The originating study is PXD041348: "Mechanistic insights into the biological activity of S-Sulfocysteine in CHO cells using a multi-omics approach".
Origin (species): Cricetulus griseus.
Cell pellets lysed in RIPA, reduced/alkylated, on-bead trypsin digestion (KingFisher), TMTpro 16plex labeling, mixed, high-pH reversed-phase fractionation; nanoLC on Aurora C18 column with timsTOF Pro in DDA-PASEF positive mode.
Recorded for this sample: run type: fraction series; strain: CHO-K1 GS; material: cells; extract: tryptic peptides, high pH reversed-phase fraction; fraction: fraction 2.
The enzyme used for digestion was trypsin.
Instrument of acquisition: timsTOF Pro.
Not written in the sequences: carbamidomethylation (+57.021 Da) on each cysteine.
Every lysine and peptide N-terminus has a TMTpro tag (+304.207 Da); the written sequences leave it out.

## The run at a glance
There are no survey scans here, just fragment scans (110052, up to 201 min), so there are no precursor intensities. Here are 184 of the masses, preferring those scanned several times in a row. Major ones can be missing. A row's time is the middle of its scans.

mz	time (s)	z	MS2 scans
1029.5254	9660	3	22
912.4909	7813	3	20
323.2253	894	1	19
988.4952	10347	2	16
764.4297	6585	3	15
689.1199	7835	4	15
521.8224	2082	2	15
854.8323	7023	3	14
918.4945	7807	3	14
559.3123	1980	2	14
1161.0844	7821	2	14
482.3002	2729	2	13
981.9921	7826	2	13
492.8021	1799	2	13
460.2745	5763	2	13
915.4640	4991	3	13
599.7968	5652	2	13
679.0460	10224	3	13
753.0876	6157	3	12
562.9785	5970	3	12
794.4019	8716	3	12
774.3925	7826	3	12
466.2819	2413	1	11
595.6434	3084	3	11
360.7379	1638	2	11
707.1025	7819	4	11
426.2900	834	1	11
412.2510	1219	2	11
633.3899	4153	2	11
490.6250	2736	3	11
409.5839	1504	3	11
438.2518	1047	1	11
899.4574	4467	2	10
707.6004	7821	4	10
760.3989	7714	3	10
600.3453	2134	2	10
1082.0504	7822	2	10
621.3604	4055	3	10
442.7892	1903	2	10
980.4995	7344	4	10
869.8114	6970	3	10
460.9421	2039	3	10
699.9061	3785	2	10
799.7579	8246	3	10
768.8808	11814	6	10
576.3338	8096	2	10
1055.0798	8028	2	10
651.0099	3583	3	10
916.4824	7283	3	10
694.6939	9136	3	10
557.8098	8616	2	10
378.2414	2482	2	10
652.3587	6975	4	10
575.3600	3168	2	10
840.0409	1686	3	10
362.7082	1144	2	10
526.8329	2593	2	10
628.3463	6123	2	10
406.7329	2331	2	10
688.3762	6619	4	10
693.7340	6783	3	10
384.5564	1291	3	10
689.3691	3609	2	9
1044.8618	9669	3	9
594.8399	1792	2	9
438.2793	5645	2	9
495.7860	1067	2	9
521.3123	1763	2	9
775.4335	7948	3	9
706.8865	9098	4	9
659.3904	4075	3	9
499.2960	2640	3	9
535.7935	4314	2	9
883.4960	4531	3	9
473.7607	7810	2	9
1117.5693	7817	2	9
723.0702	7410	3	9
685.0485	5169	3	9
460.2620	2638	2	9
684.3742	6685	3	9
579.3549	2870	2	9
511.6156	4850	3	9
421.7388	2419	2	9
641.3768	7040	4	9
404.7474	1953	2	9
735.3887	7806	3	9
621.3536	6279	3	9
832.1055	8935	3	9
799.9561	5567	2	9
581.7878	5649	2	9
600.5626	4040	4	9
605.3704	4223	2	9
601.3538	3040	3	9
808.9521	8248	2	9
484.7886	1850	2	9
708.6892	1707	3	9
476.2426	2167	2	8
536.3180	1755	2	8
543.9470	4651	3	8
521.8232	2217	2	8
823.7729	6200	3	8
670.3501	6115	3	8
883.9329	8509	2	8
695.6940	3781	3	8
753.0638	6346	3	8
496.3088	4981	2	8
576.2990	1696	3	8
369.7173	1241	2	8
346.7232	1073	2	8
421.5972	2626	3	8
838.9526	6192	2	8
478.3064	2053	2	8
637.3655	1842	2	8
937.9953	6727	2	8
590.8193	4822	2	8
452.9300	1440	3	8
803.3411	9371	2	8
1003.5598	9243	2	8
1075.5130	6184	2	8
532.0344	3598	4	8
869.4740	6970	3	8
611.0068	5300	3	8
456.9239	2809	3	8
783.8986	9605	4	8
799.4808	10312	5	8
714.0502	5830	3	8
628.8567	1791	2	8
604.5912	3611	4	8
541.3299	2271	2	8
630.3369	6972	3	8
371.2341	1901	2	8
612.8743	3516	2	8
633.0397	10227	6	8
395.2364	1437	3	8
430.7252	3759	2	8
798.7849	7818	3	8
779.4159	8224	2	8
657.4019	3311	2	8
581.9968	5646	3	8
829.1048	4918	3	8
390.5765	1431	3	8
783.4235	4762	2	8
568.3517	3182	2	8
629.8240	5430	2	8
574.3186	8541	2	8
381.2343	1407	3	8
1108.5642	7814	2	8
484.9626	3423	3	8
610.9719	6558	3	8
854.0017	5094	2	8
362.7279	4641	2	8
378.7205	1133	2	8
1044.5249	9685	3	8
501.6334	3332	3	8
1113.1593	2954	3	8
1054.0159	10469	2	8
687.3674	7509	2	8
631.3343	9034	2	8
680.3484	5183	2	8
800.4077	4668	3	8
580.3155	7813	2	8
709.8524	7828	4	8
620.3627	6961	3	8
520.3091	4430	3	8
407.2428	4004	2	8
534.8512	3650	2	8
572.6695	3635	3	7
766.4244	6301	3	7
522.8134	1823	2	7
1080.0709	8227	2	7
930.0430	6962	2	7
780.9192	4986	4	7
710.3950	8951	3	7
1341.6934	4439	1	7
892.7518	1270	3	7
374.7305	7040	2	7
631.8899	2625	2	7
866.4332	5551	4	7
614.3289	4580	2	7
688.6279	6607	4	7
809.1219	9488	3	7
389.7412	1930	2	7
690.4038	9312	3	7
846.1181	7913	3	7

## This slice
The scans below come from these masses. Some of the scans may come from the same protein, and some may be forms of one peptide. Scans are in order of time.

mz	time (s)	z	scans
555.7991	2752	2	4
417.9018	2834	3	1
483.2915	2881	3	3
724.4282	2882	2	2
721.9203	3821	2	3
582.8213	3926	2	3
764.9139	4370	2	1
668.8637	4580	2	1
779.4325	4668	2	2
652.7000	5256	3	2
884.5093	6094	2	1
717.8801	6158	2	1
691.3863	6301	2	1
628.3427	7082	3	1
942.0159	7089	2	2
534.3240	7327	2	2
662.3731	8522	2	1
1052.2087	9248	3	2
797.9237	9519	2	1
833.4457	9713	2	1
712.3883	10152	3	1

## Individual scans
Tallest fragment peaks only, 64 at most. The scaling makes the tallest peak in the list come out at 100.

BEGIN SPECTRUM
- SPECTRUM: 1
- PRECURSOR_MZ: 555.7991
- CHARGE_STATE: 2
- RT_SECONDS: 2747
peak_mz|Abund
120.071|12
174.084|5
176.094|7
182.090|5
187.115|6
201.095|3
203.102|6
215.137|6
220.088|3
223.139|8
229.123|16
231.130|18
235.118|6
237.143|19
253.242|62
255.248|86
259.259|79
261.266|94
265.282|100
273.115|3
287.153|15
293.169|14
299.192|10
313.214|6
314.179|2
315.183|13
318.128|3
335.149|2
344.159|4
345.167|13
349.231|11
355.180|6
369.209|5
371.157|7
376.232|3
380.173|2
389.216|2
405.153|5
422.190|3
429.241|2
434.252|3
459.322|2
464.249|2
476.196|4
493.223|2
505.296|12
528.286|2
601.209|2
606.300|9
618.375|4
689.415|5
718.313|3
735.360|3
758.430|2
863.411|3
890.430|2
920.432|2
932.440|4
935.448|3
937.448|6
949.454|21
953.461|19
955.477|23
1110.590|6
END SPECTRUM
Assigned peaks: 335.15: y2 +CR | 422.19: y3 +S | 493.22: y4 +A | 606.30: y5 +L | 735.36: y6 +E | 505.30: b2 +AE | 618.38: b3 +L | 689.42: b4 +A | 318.13: y2-NH3 | 405.15: y3-NH3 | 476.20: y4-NH3 | 718.31: y6-NH3 | 758.43: b5-H2O | 1110.59: p
Peptide call: AELASCR
Chance of being right: 90%

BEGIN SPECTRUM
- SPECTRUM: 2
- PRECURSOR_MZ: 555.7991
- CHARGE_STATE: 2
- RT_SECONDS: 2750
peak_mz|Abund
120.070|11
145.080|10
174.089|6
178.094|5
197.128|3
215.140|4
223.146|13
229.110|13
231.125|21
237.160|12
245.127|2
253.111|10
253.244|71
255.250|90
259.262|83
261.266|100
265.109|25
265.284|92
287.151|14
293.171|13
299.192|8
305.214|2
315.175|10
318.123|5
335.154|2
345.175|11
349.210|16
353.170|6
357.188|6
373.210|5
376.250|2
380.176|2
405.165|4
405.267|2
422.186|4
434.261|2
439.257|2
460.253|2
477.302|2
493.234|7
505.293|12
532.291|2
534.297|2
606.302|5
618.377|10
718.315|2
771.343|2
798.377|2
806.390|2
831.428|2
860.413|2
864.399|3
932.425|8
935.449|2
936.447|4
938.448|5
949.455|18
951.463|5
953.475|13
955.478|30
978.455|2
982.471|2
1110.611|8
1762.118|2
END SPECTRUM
The same precursor as scan 1 and at about the same time. Recurring here: scan 1's b2, b3, y3 and y5.
Assigned peaks: 422.19: y3 +SCR | 606.30: y5 +LA | 376.25: b1 +A | 505.29: b2 +E | 618.38: b3 +L | 318.12: y2-NH3 | 718.32: y6-NH3 | 477.30: a2 | 305.21: intact tag
Peptide call: AELASCR
Chance of being right: 90%

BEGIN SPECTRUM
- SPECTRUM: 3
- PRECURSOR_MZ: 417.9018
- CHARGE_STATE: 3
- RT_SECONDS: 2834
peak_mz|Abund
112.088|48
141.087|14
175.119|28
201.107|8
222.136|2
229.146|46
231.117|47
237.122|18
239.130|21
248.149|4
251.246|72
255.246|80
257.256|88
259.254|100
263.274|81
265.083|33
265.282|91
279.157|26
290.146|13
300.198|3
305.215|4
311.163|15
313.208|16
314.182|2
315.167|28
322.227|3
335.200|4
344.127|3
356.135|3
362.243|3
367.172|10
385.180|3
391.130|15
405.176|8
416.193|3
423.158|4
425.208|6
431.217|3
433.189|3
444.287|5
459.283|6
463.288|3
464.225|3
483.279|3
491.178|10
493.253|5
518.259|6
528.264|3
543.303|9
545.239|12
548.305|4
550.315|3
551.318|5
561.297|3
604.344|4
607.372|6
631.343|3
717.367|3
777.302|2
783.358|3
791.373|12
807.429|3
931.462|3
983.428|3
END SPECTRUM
Assigned peaks: 175.12: y1 +R | 290.15: y2 +D | 405.18: y3 +D | 518.26: y4 +I | 631.34: y5 +L | 791.37: y6 +C | 112.09: immonium R-NH3 | 305.22: intact tag
Peptide call: RCLIDDR
Chance of being right: 90%

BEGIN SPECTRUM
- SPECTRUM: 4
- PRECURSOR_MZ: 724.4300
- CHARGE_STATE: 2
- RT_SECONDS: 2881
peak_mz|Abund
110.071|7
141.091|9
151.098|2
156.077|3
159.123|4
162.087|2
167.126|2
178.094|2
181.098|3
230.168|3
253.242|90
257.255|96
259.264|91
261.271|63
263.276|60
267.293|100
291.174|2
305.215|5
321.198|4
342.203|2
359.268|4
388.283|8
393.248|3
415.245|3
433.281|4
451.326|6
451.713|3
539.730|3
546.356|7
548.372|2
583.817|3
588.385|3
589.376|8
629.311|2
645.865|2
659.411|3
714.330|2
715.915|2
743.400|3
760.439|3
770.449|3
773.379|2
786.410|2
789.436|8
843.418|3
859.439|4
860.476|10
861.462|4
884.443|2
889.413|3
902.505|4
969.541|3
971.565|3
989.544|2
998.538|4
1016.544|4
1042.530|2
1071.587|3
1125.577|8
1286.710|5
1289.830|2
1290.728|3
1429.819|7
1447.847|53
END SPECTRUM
Assigned peaks: 451.33: y1 +K | 588.39: y2 +H | 659.41: y3 +A | 902.51: y5 +NE | 433.28: b1 +Q | 546.36: b2 +L | 789.44: b4 +NE | 860.48: b5 +A | 770.45: y4-H2O | 715.92: p-NH3^2+ | 1447.85: p | 110.07: immonium H | 305.22: intact tag
Peptide call: QLNEAHK
Chance of being right: 90%

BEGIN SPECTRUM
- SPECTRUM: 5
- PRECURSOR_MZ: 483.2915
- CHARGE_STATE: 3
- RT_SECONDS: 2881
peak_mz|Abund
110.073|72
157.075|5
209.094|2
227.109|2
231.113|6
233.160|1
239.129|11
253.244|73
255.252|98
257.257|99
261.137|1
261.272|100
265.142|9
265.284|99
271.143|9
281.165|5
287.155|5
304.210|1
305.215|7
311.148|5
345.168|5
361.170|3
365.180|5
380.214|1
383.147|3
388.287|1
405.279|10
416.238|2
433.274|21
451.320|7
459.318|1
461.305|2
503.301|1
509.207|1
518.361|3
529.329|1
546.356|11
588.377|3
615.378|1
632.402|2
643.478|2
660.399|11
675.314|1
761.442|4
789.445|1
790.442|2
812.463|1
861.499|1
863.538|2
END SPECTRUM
The same neutral mass as scan 4, at another charge and at about the same time. Recurring here: that scan's b1, b2, b4, y1 and y2.
Assigned peaks: 451.32: y1 +K | 588.38: y2 +H | 433.27: b1 +Q | 546.36: b2 +L | 660.40: b3 +N | 789.45: b4 +E | 529.33: b2-NH3 | 405.28: a1 | 518.36: a2 | 632.40: a3 | 761.44: a4 | 110.07: immonium H | 305.22: intact tag
Peptide call: QLNEAHK
Chance of being right: 99%

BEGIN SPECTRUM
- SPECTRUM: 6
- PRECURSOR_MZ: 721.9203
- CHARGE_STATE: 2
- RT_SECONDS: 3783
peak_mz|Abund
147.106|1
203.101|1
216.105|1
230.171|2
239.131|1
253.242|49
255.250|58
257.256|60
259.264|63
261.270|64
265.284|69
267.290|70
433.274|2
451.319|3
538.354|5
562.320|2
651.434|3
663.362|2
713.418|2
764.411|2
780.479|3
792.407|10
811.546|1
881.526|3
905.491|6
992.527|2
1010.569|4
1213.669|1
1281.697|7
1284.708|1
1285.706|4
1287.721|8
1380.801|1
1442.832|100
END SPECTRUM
Assigned peaks: 451.32: y1 +K | 538.35: y2 +S | 651.43: y3 +I | 780.48: y4 +E | 881.53: y5 +T | 1010.57: y6 +E | 433.27: b1 +Q | 562.32: b2 +E | 663.36: b3 +T | 792.41: b4 +E | 905.49: b5 +I | 992.53: b6 +S | 764.41: a4 | 713.42: p-NH3^2+ | 1442.83: p
Peptide call: QETEISK
Chance of being right: 90%

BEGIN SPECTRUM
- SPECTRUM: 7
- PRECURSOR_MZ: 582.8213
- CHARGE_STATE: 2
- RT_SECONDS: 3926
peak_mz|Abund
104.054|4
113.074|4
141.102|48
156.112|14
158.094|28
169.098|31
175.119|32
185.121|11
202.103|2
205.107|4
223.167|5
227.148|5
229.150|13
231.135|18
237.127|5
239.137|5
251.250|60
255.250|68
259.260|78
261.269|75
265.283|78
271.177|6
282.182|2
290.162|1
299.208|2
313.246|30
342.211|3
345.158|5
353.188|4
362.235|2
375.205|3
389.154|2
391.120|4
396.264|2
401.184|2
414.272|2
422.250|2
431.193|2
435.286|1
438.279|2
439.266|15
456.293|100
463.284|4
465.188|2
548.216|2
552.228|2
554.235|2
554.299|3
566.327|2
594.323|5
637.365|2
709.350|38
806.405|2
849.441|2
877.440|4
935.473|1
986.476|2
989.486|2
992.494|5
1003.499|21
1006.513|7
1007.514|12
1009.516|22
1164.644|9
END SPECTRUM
Assigned peaks: 175.12: y1 +R | 456.29: y4 +PAL | 362.24: b1 +G | 463.28: b2 +T | 594.32: b3 +M | 709.35: b4 +D | 806.41: b5 +P | 877.44: b6 +A | 158.09: y1-NH3 | 271.18: y2-NH3 | 342.21: y3-NH3 | 438.28: y4-H2O | 439.27: y4-NH3 | 554.30: y5-NH3 | 435.29: a2 | 566.33: a3 | 849.44: a6 | 1164.64: p | 282.18: int(PAL) | 104.05: immonium M
Peptide call: GTMDPALR
Chance of being right: 99%

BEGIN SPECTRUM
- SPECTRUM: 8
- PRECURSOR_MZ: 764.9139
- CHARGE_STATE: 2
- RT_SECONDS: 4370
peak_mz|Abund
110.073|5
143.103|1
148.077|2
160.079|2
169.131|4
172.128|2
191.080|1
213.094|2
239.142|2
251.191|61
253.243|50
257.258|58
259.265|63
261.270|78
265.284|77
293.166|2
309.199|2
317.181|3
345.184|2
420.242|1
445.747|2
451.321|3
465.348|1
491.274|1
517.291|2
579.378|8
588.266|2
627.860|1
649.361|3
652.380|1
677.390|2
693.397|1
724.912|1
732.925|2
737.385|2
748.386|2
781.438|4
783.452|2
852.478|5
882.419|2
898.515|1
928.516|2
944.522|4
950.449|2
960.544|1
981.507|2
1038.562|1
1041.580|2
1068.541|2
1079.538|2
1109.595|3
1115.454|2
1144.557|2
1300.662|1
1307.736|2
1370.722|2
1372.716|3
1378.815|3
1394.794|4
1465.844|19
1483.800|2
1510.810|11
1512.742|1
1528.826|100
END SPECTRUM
Assigned peaks: 451.32: y1 +K | 579.38: y2 +Q | 781.44: y4 +SD | 852.48: y5 +A | 1038.56: y6 +W | 1109.60: y7 +A | 420.24: b1 +D | 491.27: b2 +A | 748.39: b4 +WA | 950.45: b6 +SD | 677.39: y3-NH3 | 649.36: a3 | 1528.83: p
Peptide call: DAWASDQK
Chance of being right: 90%

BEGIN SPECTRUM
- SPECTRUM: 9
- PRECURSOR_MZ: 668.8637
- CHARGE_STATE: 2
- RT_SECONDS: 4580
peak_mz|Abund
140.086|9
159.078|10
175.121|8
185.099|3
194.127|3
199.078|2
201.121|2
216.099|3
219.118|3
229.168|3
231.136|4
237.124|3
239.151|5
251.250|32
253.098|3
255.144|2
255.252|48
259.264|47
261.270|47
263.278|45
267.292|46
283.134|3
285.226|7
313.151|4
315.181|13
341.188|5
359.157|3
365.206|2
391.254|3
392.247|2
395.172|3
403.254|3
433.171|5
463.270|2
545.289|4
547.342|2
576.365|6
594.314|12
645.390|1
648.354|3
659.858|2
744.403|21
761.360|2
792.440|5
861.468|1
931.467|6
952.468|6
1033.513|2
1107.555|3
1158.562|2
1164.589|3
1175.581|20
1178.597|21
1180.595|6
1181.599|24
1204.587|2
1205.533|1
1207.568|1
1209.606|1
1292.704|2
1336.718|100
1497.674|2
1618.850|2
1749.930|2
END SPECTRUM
Assigned peaks: 175.12: y1 +R | 545.29: y4 +CLP | 761.36: y6 +SE | 931.47: y8 +GI | 576.37: b3 +TGI | 792.44: b5 +SE | 952.47: b6 +C | 255.14: y2-NH3 | 645.39: b4-H2O | 659.86: p-H2O^2+ | 1336.72: p
Peptide call: TGISECLPR
Chance of being right: 90%

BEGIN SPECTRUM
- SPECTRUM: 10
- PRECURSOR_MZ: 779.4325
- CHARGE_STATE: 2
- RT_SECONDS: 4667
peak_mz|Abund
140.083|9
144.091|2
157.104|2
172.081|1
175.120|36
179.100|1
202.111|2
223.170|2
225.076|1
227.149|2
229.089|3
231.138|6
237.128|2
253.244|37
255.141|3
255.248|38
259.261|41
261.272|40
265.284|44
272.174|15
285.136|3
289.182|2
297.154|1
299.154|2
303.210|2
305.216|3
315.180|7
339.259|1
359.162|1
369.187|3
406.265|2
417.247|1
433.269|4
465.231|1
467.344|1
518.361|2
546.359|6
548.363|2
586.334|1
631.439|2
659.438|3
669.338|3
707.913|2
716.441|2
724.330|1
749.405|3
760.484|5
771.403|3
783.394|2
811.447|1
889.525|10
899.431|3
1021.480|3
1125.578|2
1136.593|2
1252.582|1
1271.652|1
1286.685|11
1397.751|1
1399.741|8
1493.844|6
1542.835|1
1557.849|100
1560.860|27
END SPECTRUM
Assigned peaks: 175.12: y1 +R | 272.17: y2 +P | 669.34: y6 | 899.43: y8 +TE | 1125.58: y10 +IL | 433.27: b1 +Q | 546.36: b2 +I | 659.44: b3 +L | 760.48: b4 +T | 889.53: b5 +E | 1286.69: b9 | 255.14: y2-NH3 | 369.19: y3-H2O | 518.36: a2 | 631.44: a3 | 1557.85: p
Peptide call: QILTEPNADPR
Chance of being right: 99%

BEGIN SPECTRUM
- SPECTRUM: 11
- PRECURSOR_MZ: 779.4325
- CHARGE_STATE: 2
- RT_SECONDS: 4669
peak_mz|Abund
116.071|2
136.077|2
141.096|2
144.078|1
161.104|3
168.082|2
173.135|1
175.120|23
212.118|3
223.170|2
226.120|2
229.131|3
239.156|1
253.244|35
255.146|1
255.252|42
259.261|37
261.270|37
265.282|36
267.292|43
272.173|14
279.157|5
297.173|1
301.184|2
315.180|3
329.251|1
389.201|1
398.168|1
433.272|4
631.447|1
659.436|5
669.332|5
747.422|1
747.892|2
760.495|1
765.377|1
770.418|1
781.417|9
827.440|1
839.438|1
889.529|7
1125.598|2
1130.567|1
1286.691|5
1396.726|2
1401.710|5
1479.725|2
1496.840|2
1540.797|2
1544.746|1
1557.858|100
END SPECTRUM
The same precursor as scan 10 and at about the same time. Recurring here: scan 10's b3, b4, b5, b9, y1, y2, y6 and y10.
Assigned peaks: 175.12: y1 +R | 272.17: y2 +P | 669.33: y6 | 1125.60: y10 | 433.27: b1 +Q | 659.44: b3 +IL | 760.50: b4 +T | 889.53: b5 +E | 1286.69: b9 | 255.15: y2-NH3 | 631.45: a3 | 770.42: p-H2O^2+ | 1557.86: p
Peptide call: QILTEPNADPR
Chance of being right: 75%
Alternatives: anything else (prob. 25%)

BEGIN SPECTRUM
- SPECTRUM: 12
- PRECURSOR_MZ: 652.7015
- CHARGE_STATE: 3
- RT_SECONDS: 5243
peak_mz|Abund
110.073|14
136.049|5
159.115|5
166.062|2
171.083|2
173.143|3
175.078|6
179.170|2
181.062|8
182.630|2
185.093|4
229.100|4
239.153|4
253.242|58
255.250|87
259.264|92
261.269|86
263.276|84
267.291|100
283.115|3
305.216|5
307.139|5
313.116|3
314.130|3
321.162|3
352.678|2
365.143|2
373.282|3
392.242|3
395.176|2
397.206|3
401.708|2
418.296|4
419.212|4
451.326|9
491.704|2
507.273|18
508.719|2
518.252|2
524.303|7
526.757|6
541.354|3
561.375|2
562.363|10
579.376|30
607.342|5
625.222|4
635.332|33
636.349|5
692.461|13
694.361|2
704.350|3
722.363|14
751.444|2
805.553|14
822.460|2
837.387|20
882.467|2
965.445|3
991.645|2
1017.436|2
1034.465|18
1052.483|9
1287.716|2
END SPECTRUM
Assigned peaks: 451.33: y1 +K | 579.38: y2 +Q | 692.46: y3 +I | 805.55: y4 +L | 991.65: y6 +SV | 392.24: b1 +S | 507.27: b2 +D | 635.33: b3 +Q | 722.36: b4 +S | 837.39: b5 +D | 965.45: b6 +Q | 1052.48: b7 +S | 704.35: b4-H2O | 1034.47: b7-H2O | 607.34: a3 | 305.22: intact tag
Peptide call: SDQSDQSVLIQK
Chance of being right: 99%

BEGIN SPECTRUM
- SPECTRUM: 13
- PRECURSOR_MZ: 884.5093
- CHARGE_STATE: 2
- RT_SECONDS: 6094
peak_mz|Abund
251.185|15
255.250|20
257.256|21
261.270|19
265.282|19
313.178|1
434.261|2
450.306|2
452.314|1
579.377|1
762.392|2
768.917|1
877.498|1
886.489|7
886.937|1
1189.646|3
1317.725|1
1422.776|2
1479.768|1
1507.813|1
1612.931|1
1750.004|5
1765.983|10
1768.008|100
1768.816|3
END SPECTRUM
Assigned peaks: 579.38: y2 +QK | 762.39: b4 | 1189.65: b8 | 1768.01: p
Peptide call: NDDLTNVIQK
Chance of being right: 45%
Alternatives: anything else (prob. 55%)

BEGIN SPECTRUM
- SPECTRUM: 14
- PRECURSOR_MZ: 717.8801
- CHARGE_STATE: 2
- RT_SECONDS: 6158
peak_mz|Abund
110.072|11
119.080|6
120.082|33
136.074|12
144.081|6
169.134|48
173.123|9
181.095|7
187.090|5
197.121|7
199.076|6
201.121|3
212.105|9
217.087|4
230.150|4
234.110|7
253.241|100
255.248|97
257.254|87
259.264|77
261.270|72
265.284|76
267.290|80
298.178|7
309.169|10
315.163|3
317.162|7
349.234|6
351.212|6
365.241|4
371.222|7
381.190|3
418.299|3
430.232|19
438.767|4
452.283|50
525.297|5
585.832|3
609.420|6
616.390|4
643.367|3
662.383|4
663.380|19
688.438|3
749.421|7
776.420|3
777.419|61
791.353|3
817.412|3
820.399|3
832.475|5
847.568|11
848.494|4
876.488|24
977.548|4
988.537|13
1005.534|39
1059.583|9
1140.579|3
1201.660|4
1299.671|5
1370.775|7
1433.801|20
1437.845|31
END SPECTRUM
Assigned peaks: 234.11: y2 +TN | 430.23: y4 +PV | 452.28: b1 +F | 663.38: b3 +PN | 777.42: b4 +N | 876.49: b5 +V | 1005.53: b6 +E | 1201.66: b8 +PV | 315.16: y3-H2O | 848.49: a5 | 298.18: int(PVT) | 120.08: immonium F
Peptide call: FPNNVEPVTN
Chance of being right: 99%

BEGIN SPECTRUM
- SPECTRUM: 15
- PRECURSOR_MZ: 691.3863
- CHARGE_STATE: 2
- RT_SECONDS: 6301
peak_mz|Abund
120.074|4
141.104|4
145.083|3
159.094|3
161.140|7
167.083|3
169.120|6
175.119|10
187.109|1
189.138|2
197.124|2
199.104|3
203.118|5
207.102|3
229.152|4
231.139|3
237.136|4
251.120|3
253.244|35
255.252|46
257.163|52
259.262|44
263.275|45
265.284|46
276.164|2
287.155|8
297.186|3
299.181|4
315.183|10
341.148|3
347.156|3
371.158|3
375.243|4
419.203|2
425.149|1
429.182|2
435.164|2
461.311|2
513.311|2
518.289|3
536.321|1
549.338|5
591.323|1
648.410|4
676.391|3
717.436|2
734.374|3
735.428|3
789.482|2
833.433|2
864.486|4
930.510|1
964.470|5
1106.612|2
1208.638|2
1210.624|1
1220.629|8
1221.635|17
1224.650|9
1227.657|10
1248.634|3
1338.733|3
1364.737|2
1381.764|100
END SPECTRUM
Assigned peaks: 175.12: y1 +R | 276.16: y2 +T | 518.29: y4 +LE | 734.37: y6 +SE | 833.43: y7 +V | 964.47: y8 +M | 549.34: b2 +LM | 648.41: b3 +V | 735.43: b4 +S | 864.49: b5 +E | 1106.61: b7 +LE | 717.44: b4-H2O | 1381.76: p
Peptide call: LMVSELETR
Chance of being right: 90%

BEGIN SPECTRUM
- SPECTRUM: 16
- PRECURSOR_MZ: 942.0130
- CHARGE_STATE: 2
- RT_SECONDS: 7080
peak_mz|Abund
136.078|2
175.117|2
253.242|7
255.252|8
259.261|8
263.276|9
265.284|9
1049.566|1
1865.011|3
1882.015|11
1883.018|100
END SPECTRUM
Assigned peaks: 175.12: y1 +R | 1883.02: p | 136.08: immonium Y
Peptide call: ELLNLTQQDYVSR
Chance of being right: 60%
Alternatives: anything else (prob. 40%)

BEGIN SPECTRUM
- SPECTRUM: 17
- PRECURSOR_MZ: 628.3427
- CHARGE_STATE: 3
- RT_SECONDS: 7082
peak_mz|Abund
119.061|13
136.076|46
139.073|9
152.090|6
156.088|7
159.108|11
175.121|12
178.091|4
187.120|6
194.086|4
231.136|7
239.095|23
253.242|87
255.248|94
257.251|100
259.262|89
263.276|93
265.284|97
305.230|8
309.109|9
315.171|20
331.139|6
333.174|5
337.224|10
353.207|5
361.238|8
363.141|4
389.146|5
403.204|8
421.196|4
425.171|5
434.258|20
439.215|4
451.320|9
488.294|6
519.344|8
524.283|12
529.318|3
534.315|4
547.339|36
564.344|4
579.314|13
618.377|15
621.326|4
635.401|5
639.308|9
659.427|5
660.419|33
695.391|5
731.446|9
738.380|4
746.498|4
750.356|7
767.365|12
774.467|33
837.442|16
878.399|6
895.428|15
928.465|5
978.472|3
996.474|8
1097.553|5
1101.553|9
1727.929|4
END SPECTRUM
Assigned peaks: 175.12: y1 +R | 524.28: y4 +YVS | 639.31: y5 +D | 767.37: y6 +Q | 895.43: y7 +Q | 996.47: y8 +T | 434.26: b1 +E | 547.34: b2 +L | 660.42: b3 +L | 774.47: b4 +N | 878.40: y7-NH3 | 439.22: y7-H2O^2+ | 978.47: y8-H2O | 519.34: a2 | 136.08: immonium Y
Peptide call: ELLNLTQQDYVSR
Chance of being right: 99%

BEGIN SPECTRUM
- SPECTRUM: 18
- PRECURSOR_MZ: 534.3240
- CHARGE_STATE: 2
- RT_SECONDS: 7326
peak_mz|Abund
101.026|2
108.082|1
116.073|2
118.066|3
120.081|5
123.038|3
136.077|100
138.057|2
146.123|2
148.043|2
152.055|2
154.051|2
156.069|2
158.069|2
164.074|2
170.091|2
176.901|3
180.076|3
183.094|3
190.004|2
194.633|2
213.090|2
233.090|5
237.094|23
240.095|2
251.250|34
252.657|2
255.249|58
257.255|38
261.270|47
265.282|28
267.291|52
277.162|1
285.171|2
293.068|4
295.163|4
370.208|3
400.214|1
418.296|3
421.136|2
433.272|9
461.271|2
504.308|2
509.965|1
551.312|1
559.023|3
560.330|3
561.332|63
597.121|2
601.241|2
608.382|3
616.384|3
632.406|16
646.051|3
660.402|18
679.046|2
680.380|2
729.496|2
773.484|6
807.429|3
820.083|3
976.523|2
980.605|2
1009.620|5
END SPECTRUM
Assigned peaks: 295.16: y2 +YL | 433.27: b1 +Q | 504.31: b2 +A | 561.33: b3 +G | 660.40: b4 +V | 773.48: b5 +I | 632.41: a4 | 136.08: immonium Y
Peptide call: QAGVIYL
Chance of being right: 85%
Alternatives: anything else (prob. 15%)

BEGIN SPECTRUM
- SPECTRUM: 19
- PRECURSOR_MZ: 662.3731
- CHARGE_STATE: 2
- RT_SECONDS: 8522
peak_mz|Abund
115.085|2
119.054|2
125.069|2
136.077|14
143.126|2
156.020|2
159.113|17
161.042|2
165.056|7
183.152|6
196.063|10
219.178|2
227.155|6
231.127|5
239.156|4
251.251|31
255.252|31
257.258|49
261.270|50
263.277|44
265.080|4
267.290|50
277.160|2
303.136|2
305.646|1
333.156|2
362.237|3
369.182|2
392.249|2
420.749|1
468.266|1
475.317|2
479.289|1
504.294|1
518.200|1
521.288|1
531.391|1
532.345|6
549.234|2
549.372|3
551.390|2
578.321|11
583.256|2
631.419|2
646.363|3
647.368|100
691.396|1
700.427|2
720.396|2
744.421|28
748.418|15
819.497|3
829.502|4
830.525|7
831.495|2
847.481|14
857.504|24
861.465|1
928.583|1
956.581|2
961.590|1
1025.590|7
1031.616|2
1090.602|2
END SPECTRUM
Assigned peaks: 362.24: b1 +G | 475.32: b2 +I | 532.35: b3 +G | 647.37: b4 +D | 744.42: b5 +P | 857.50: b6 +L | 956.58: b7 +V | 1025.59: b8-H2O | 928.58: a7 | 136.08: immonium Y
Peptide call: GIGDPLVSVY
Chance of being right: 98%

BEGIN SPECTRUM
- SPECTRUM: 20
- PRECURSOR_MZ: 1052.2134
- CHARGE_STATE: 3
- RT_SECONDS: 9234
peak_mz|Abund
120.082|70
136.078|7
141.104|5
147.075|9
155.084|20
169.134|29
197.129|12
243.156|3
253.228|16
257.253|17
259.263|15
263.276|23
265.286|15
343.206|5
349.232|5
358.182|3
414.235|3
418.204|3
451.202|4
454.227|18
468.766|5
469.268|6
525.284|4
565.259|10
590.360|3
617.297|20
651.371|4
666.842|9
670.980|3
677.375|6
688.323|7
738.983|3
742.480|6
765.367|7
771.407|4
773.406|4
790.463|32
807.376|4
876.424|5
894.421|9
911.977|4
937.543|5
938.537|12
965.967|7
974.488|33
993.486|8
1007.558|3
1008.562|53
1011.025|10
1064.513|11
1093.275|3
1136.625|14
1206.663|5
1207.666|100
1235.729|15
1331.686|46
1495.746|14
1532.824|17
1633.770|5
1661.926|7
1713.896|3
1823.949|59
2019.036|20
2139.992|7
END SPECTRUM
Assigned peaks: 565.26: y5 | 765.37: y7 +TV | 894.42: y8 +E | 993.49: y9 +V | 1064.51: y10 +A | 1331.69: y13 +PGI | 876.42: y16^2+ +EQY | 974.49: y18^2+ +PV | 2019.04: y19 +A | 677.38: b4 | 790.46: b5 +L | 937.54: b6 +F | 1008.56: b7 +A | 1136.63: b8 +Q | 1207.67: b9 +A | 1532.82: b12 +PVE | 1823.95: b14 +QY | 965.97: y18-NH3^2+ | 169.13: int(PV-CO) | 197.13: int(PV) | 454.23: int(PVEQ) | 617.30: int(PVEQY) | 120.08: immonium F | 136.08: immonium Y
Peptide call: VSGELFAQAPVEQYPGIAVETVTDSSR
Chance of being right: 99%

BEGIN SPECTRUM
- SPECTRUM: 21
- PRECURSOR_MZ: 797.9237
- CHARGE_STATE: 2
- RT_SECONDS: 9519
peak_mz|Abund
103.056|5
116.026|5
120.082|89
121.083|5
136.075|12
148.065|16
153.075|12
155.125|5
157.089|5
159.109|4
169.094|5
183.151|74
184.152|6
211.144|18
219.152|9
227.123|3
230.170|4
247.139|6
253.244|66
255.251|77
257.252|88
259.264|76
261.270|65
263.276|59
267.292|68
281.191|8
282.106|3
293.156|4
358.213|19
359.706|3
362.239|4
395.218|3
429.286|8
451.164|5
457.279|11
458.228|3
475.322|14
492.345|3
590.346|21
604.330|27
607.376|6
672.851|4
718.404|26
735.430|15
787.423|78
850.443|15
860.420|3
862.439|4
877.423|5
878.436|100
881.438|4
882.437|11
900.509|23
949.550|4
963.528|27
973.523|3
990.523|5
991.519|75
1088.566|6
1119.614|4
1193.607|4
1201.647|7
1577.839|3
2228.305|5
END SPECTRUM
Assigned peaks: 604.33: y5 | 362.24: b1 +G | 475.32: b2 +I | 590.35: b3 +D | 718.40: b4 +Q | 878.44: b5 +C | 991.52: b6 +I | 1088.57: b7 +P | 1201.65: b8 +L | 860.42: b5-H2O | 973.52: b6-H2O | 850.44: a5 | 963.53: a6 | 358.21: int(PLF) | 457.28: int(PLFV) | 120.08: immonium F
Peptide call: GIDQCIPLFVE
Chance of being right: 99%

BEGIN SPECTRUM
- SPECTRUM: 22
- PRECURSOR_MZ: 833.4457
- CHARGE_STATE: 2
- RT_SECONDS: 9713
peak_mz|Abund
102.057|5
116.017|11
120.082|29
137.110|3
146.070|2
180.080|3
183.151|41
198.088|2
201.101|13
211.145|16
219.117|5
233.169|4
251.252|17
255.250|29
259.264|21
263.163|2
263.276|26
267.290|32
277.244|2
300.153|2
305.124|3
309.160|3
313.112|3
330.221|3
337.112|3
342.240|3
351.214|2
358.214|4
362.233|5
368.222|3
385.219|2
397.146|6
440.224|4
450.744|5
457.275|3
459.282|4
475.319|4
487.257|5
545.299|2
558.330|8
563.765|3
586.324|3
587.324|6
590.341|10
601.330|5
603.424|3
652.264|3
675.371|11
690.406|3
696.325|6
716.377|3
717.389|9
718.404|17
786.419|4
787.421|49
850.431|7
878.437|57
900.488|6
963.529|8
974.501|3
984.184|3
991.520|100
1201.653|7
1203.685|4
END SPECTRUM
Relative to scan 21, this peptide measures about 71.04 Da heavier. Shared peaks include that scan's b1, b2, b3, b4, b5, b6 and b8. Shifted by that mass: that scan's y5 to 675.37 (y6 here).
Assigned peaks: 675.37: y6 | 362.23: b1 +G | 475.32: b2 +I | 590.34: b3 +D | 718.40: b4 +Q | 878.44: b5 +C | 991.52: b6 +I | 1201.65: b8 +PL | 300.15: y3-H2O | 974.50: b6-NH3 | 690.41: a4 | 963.53: a6 | 358.21: int(PLF) | 586.32: int(PLFVE) | 120.08: immonium F
Peptide call: GIDQCIPLFVEA
Chance of being right: 99%

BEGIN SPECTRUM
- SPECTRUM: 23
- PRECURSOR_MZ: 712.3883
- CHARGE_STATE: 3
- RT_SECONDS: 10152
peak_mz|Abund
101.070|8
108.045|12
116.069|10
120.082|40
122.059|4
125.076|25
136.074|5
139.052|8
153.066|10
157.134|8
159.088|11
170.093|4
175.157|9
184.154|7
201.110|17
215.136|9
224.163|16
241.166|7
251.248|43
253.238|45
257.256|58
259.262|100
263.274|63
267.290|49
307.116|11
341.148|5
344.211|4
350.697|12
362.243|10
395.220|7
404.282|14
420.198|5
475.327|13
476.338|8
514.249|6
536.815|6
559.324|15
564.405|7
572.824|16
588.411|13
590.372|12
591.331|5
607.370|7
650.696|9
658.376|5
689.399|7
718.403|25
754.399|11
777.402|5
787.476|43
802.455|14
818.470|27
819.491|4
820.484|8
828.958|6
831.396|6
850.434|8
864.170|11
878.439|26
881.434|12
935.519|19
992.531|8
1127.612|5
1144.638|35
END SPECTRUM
Compared with scan 22, the neutral mass is about 469.27 Da heavier. Recurring here: scan 22's b1, b2, b4 and b5. Moved by the same mass: that scan's y6 to 1144.64 (y10 here).
Assigned peaks: 559.32: y5 | 1144.64: y10 | 572.82: y10^2+ | 362.24: b1 +G | 475.33: b2 +I | 718.40: b4 +DQ | 878.44: b5 +C | 1127.61: y10-NH3 | 101.07: immonium Q | 120.08: immonium F
Peptide call: GIDQCIPLFVEAALER
Chance of being right: 90%

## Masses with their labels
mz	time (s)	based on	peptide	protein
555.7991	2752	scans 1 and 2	AELASCR	VPS35 endosomal protein-sorting factor-like (A0A8C2MYP2)
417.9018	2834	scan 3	RCLIDDR	Ipo7
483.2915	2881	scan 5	QLNEAHK	Ipo7
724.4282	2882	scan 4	QLNEAHK	Ipo7
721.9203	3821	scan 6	QETEISK	Adaptin ear-binding coat-associated protein 1 (A0A061HZL1)
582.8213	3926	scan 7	GTMDPALR	Ipo7
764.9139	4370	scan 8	DAWASDQK	VPS35 endosomal protein-sorting factor-like (A0A8C2MYP2)
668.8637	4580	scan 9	TGISECLPR	VPS35 endosomal protein-sorting factor-like (A0A8C2MYP2)
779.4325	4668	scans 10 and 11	QILTEPNADPR	Ipo7
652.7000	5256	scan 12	SDQSDQSVLIQK	Ipo7
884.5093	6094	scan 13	NDDLTNVIQK (only a guess)	Ipo7, if the peptide is right
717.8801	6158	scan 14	FPNNVEPVTN	Ipo7
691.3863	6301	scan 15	LMVSELETR	Adaptin ear-binding coat-associated protein 1 (A0A061HZL1)
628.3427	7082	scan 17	ELLNLTQQDYVSR	VPS35 endosomal protein-sorting factor-like (A0A8C2MYP2)
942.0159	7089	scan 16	ELLNLTQQDYVSR (uncertain)	VPS35 endosomal protein-sorting factor-like (A0A8C2MYP2), if the peptide is right
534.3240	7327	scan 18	QAGVIYL	Ipo7
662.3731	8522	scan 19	GIGDPLVSVY	VPS35 endosomal protein-sorting factor-like (A0A8C2MYP2)
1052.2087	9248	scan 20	VSGELFAQAPVEQYPGIAVETVTDSSR	Adaptin ear-binding coat-associated protein 1 (A0A061HZL1)
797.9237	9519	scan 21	GIDQCIPLFVE	Ipo7
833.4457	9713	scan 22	GIDQCIPLFVEA	Ipo7
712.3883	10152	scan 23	GIDQCIPLFVEAALER	Ipo7

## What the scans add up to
- Scans 1, 2, 8, 9, 17 and 19: 5 peptides of VPS35 endosomal protein-sorting factor-like (A0A8C2MYP2). These scans cover residues 58-64, 218-230, 240-247, 353-361 and 368-377 of its 1015 residues. Scan 16 may belong here too.
- Scans 3, 4, 5, 7, 10, 12, 14, 18, 21, 22 and 23: 10 peptides of Importin-7 (Ipo7, G3I7Z8). These scans cover residues 12-19, 25-31, 54-60, 190-201, 417-427, 503-509, 753-768 and 806-815 of its 1038 residues. Scans 11 and 13 may belong here too.
- Scans 6, 15 and 20: 3 peptides of Adaptin ear-binding coat-associated protein 1 (H671_8g19629, A0A061HZL1). These scans cover residues 51-59, 204-230 and 272-278 of its 361 residues.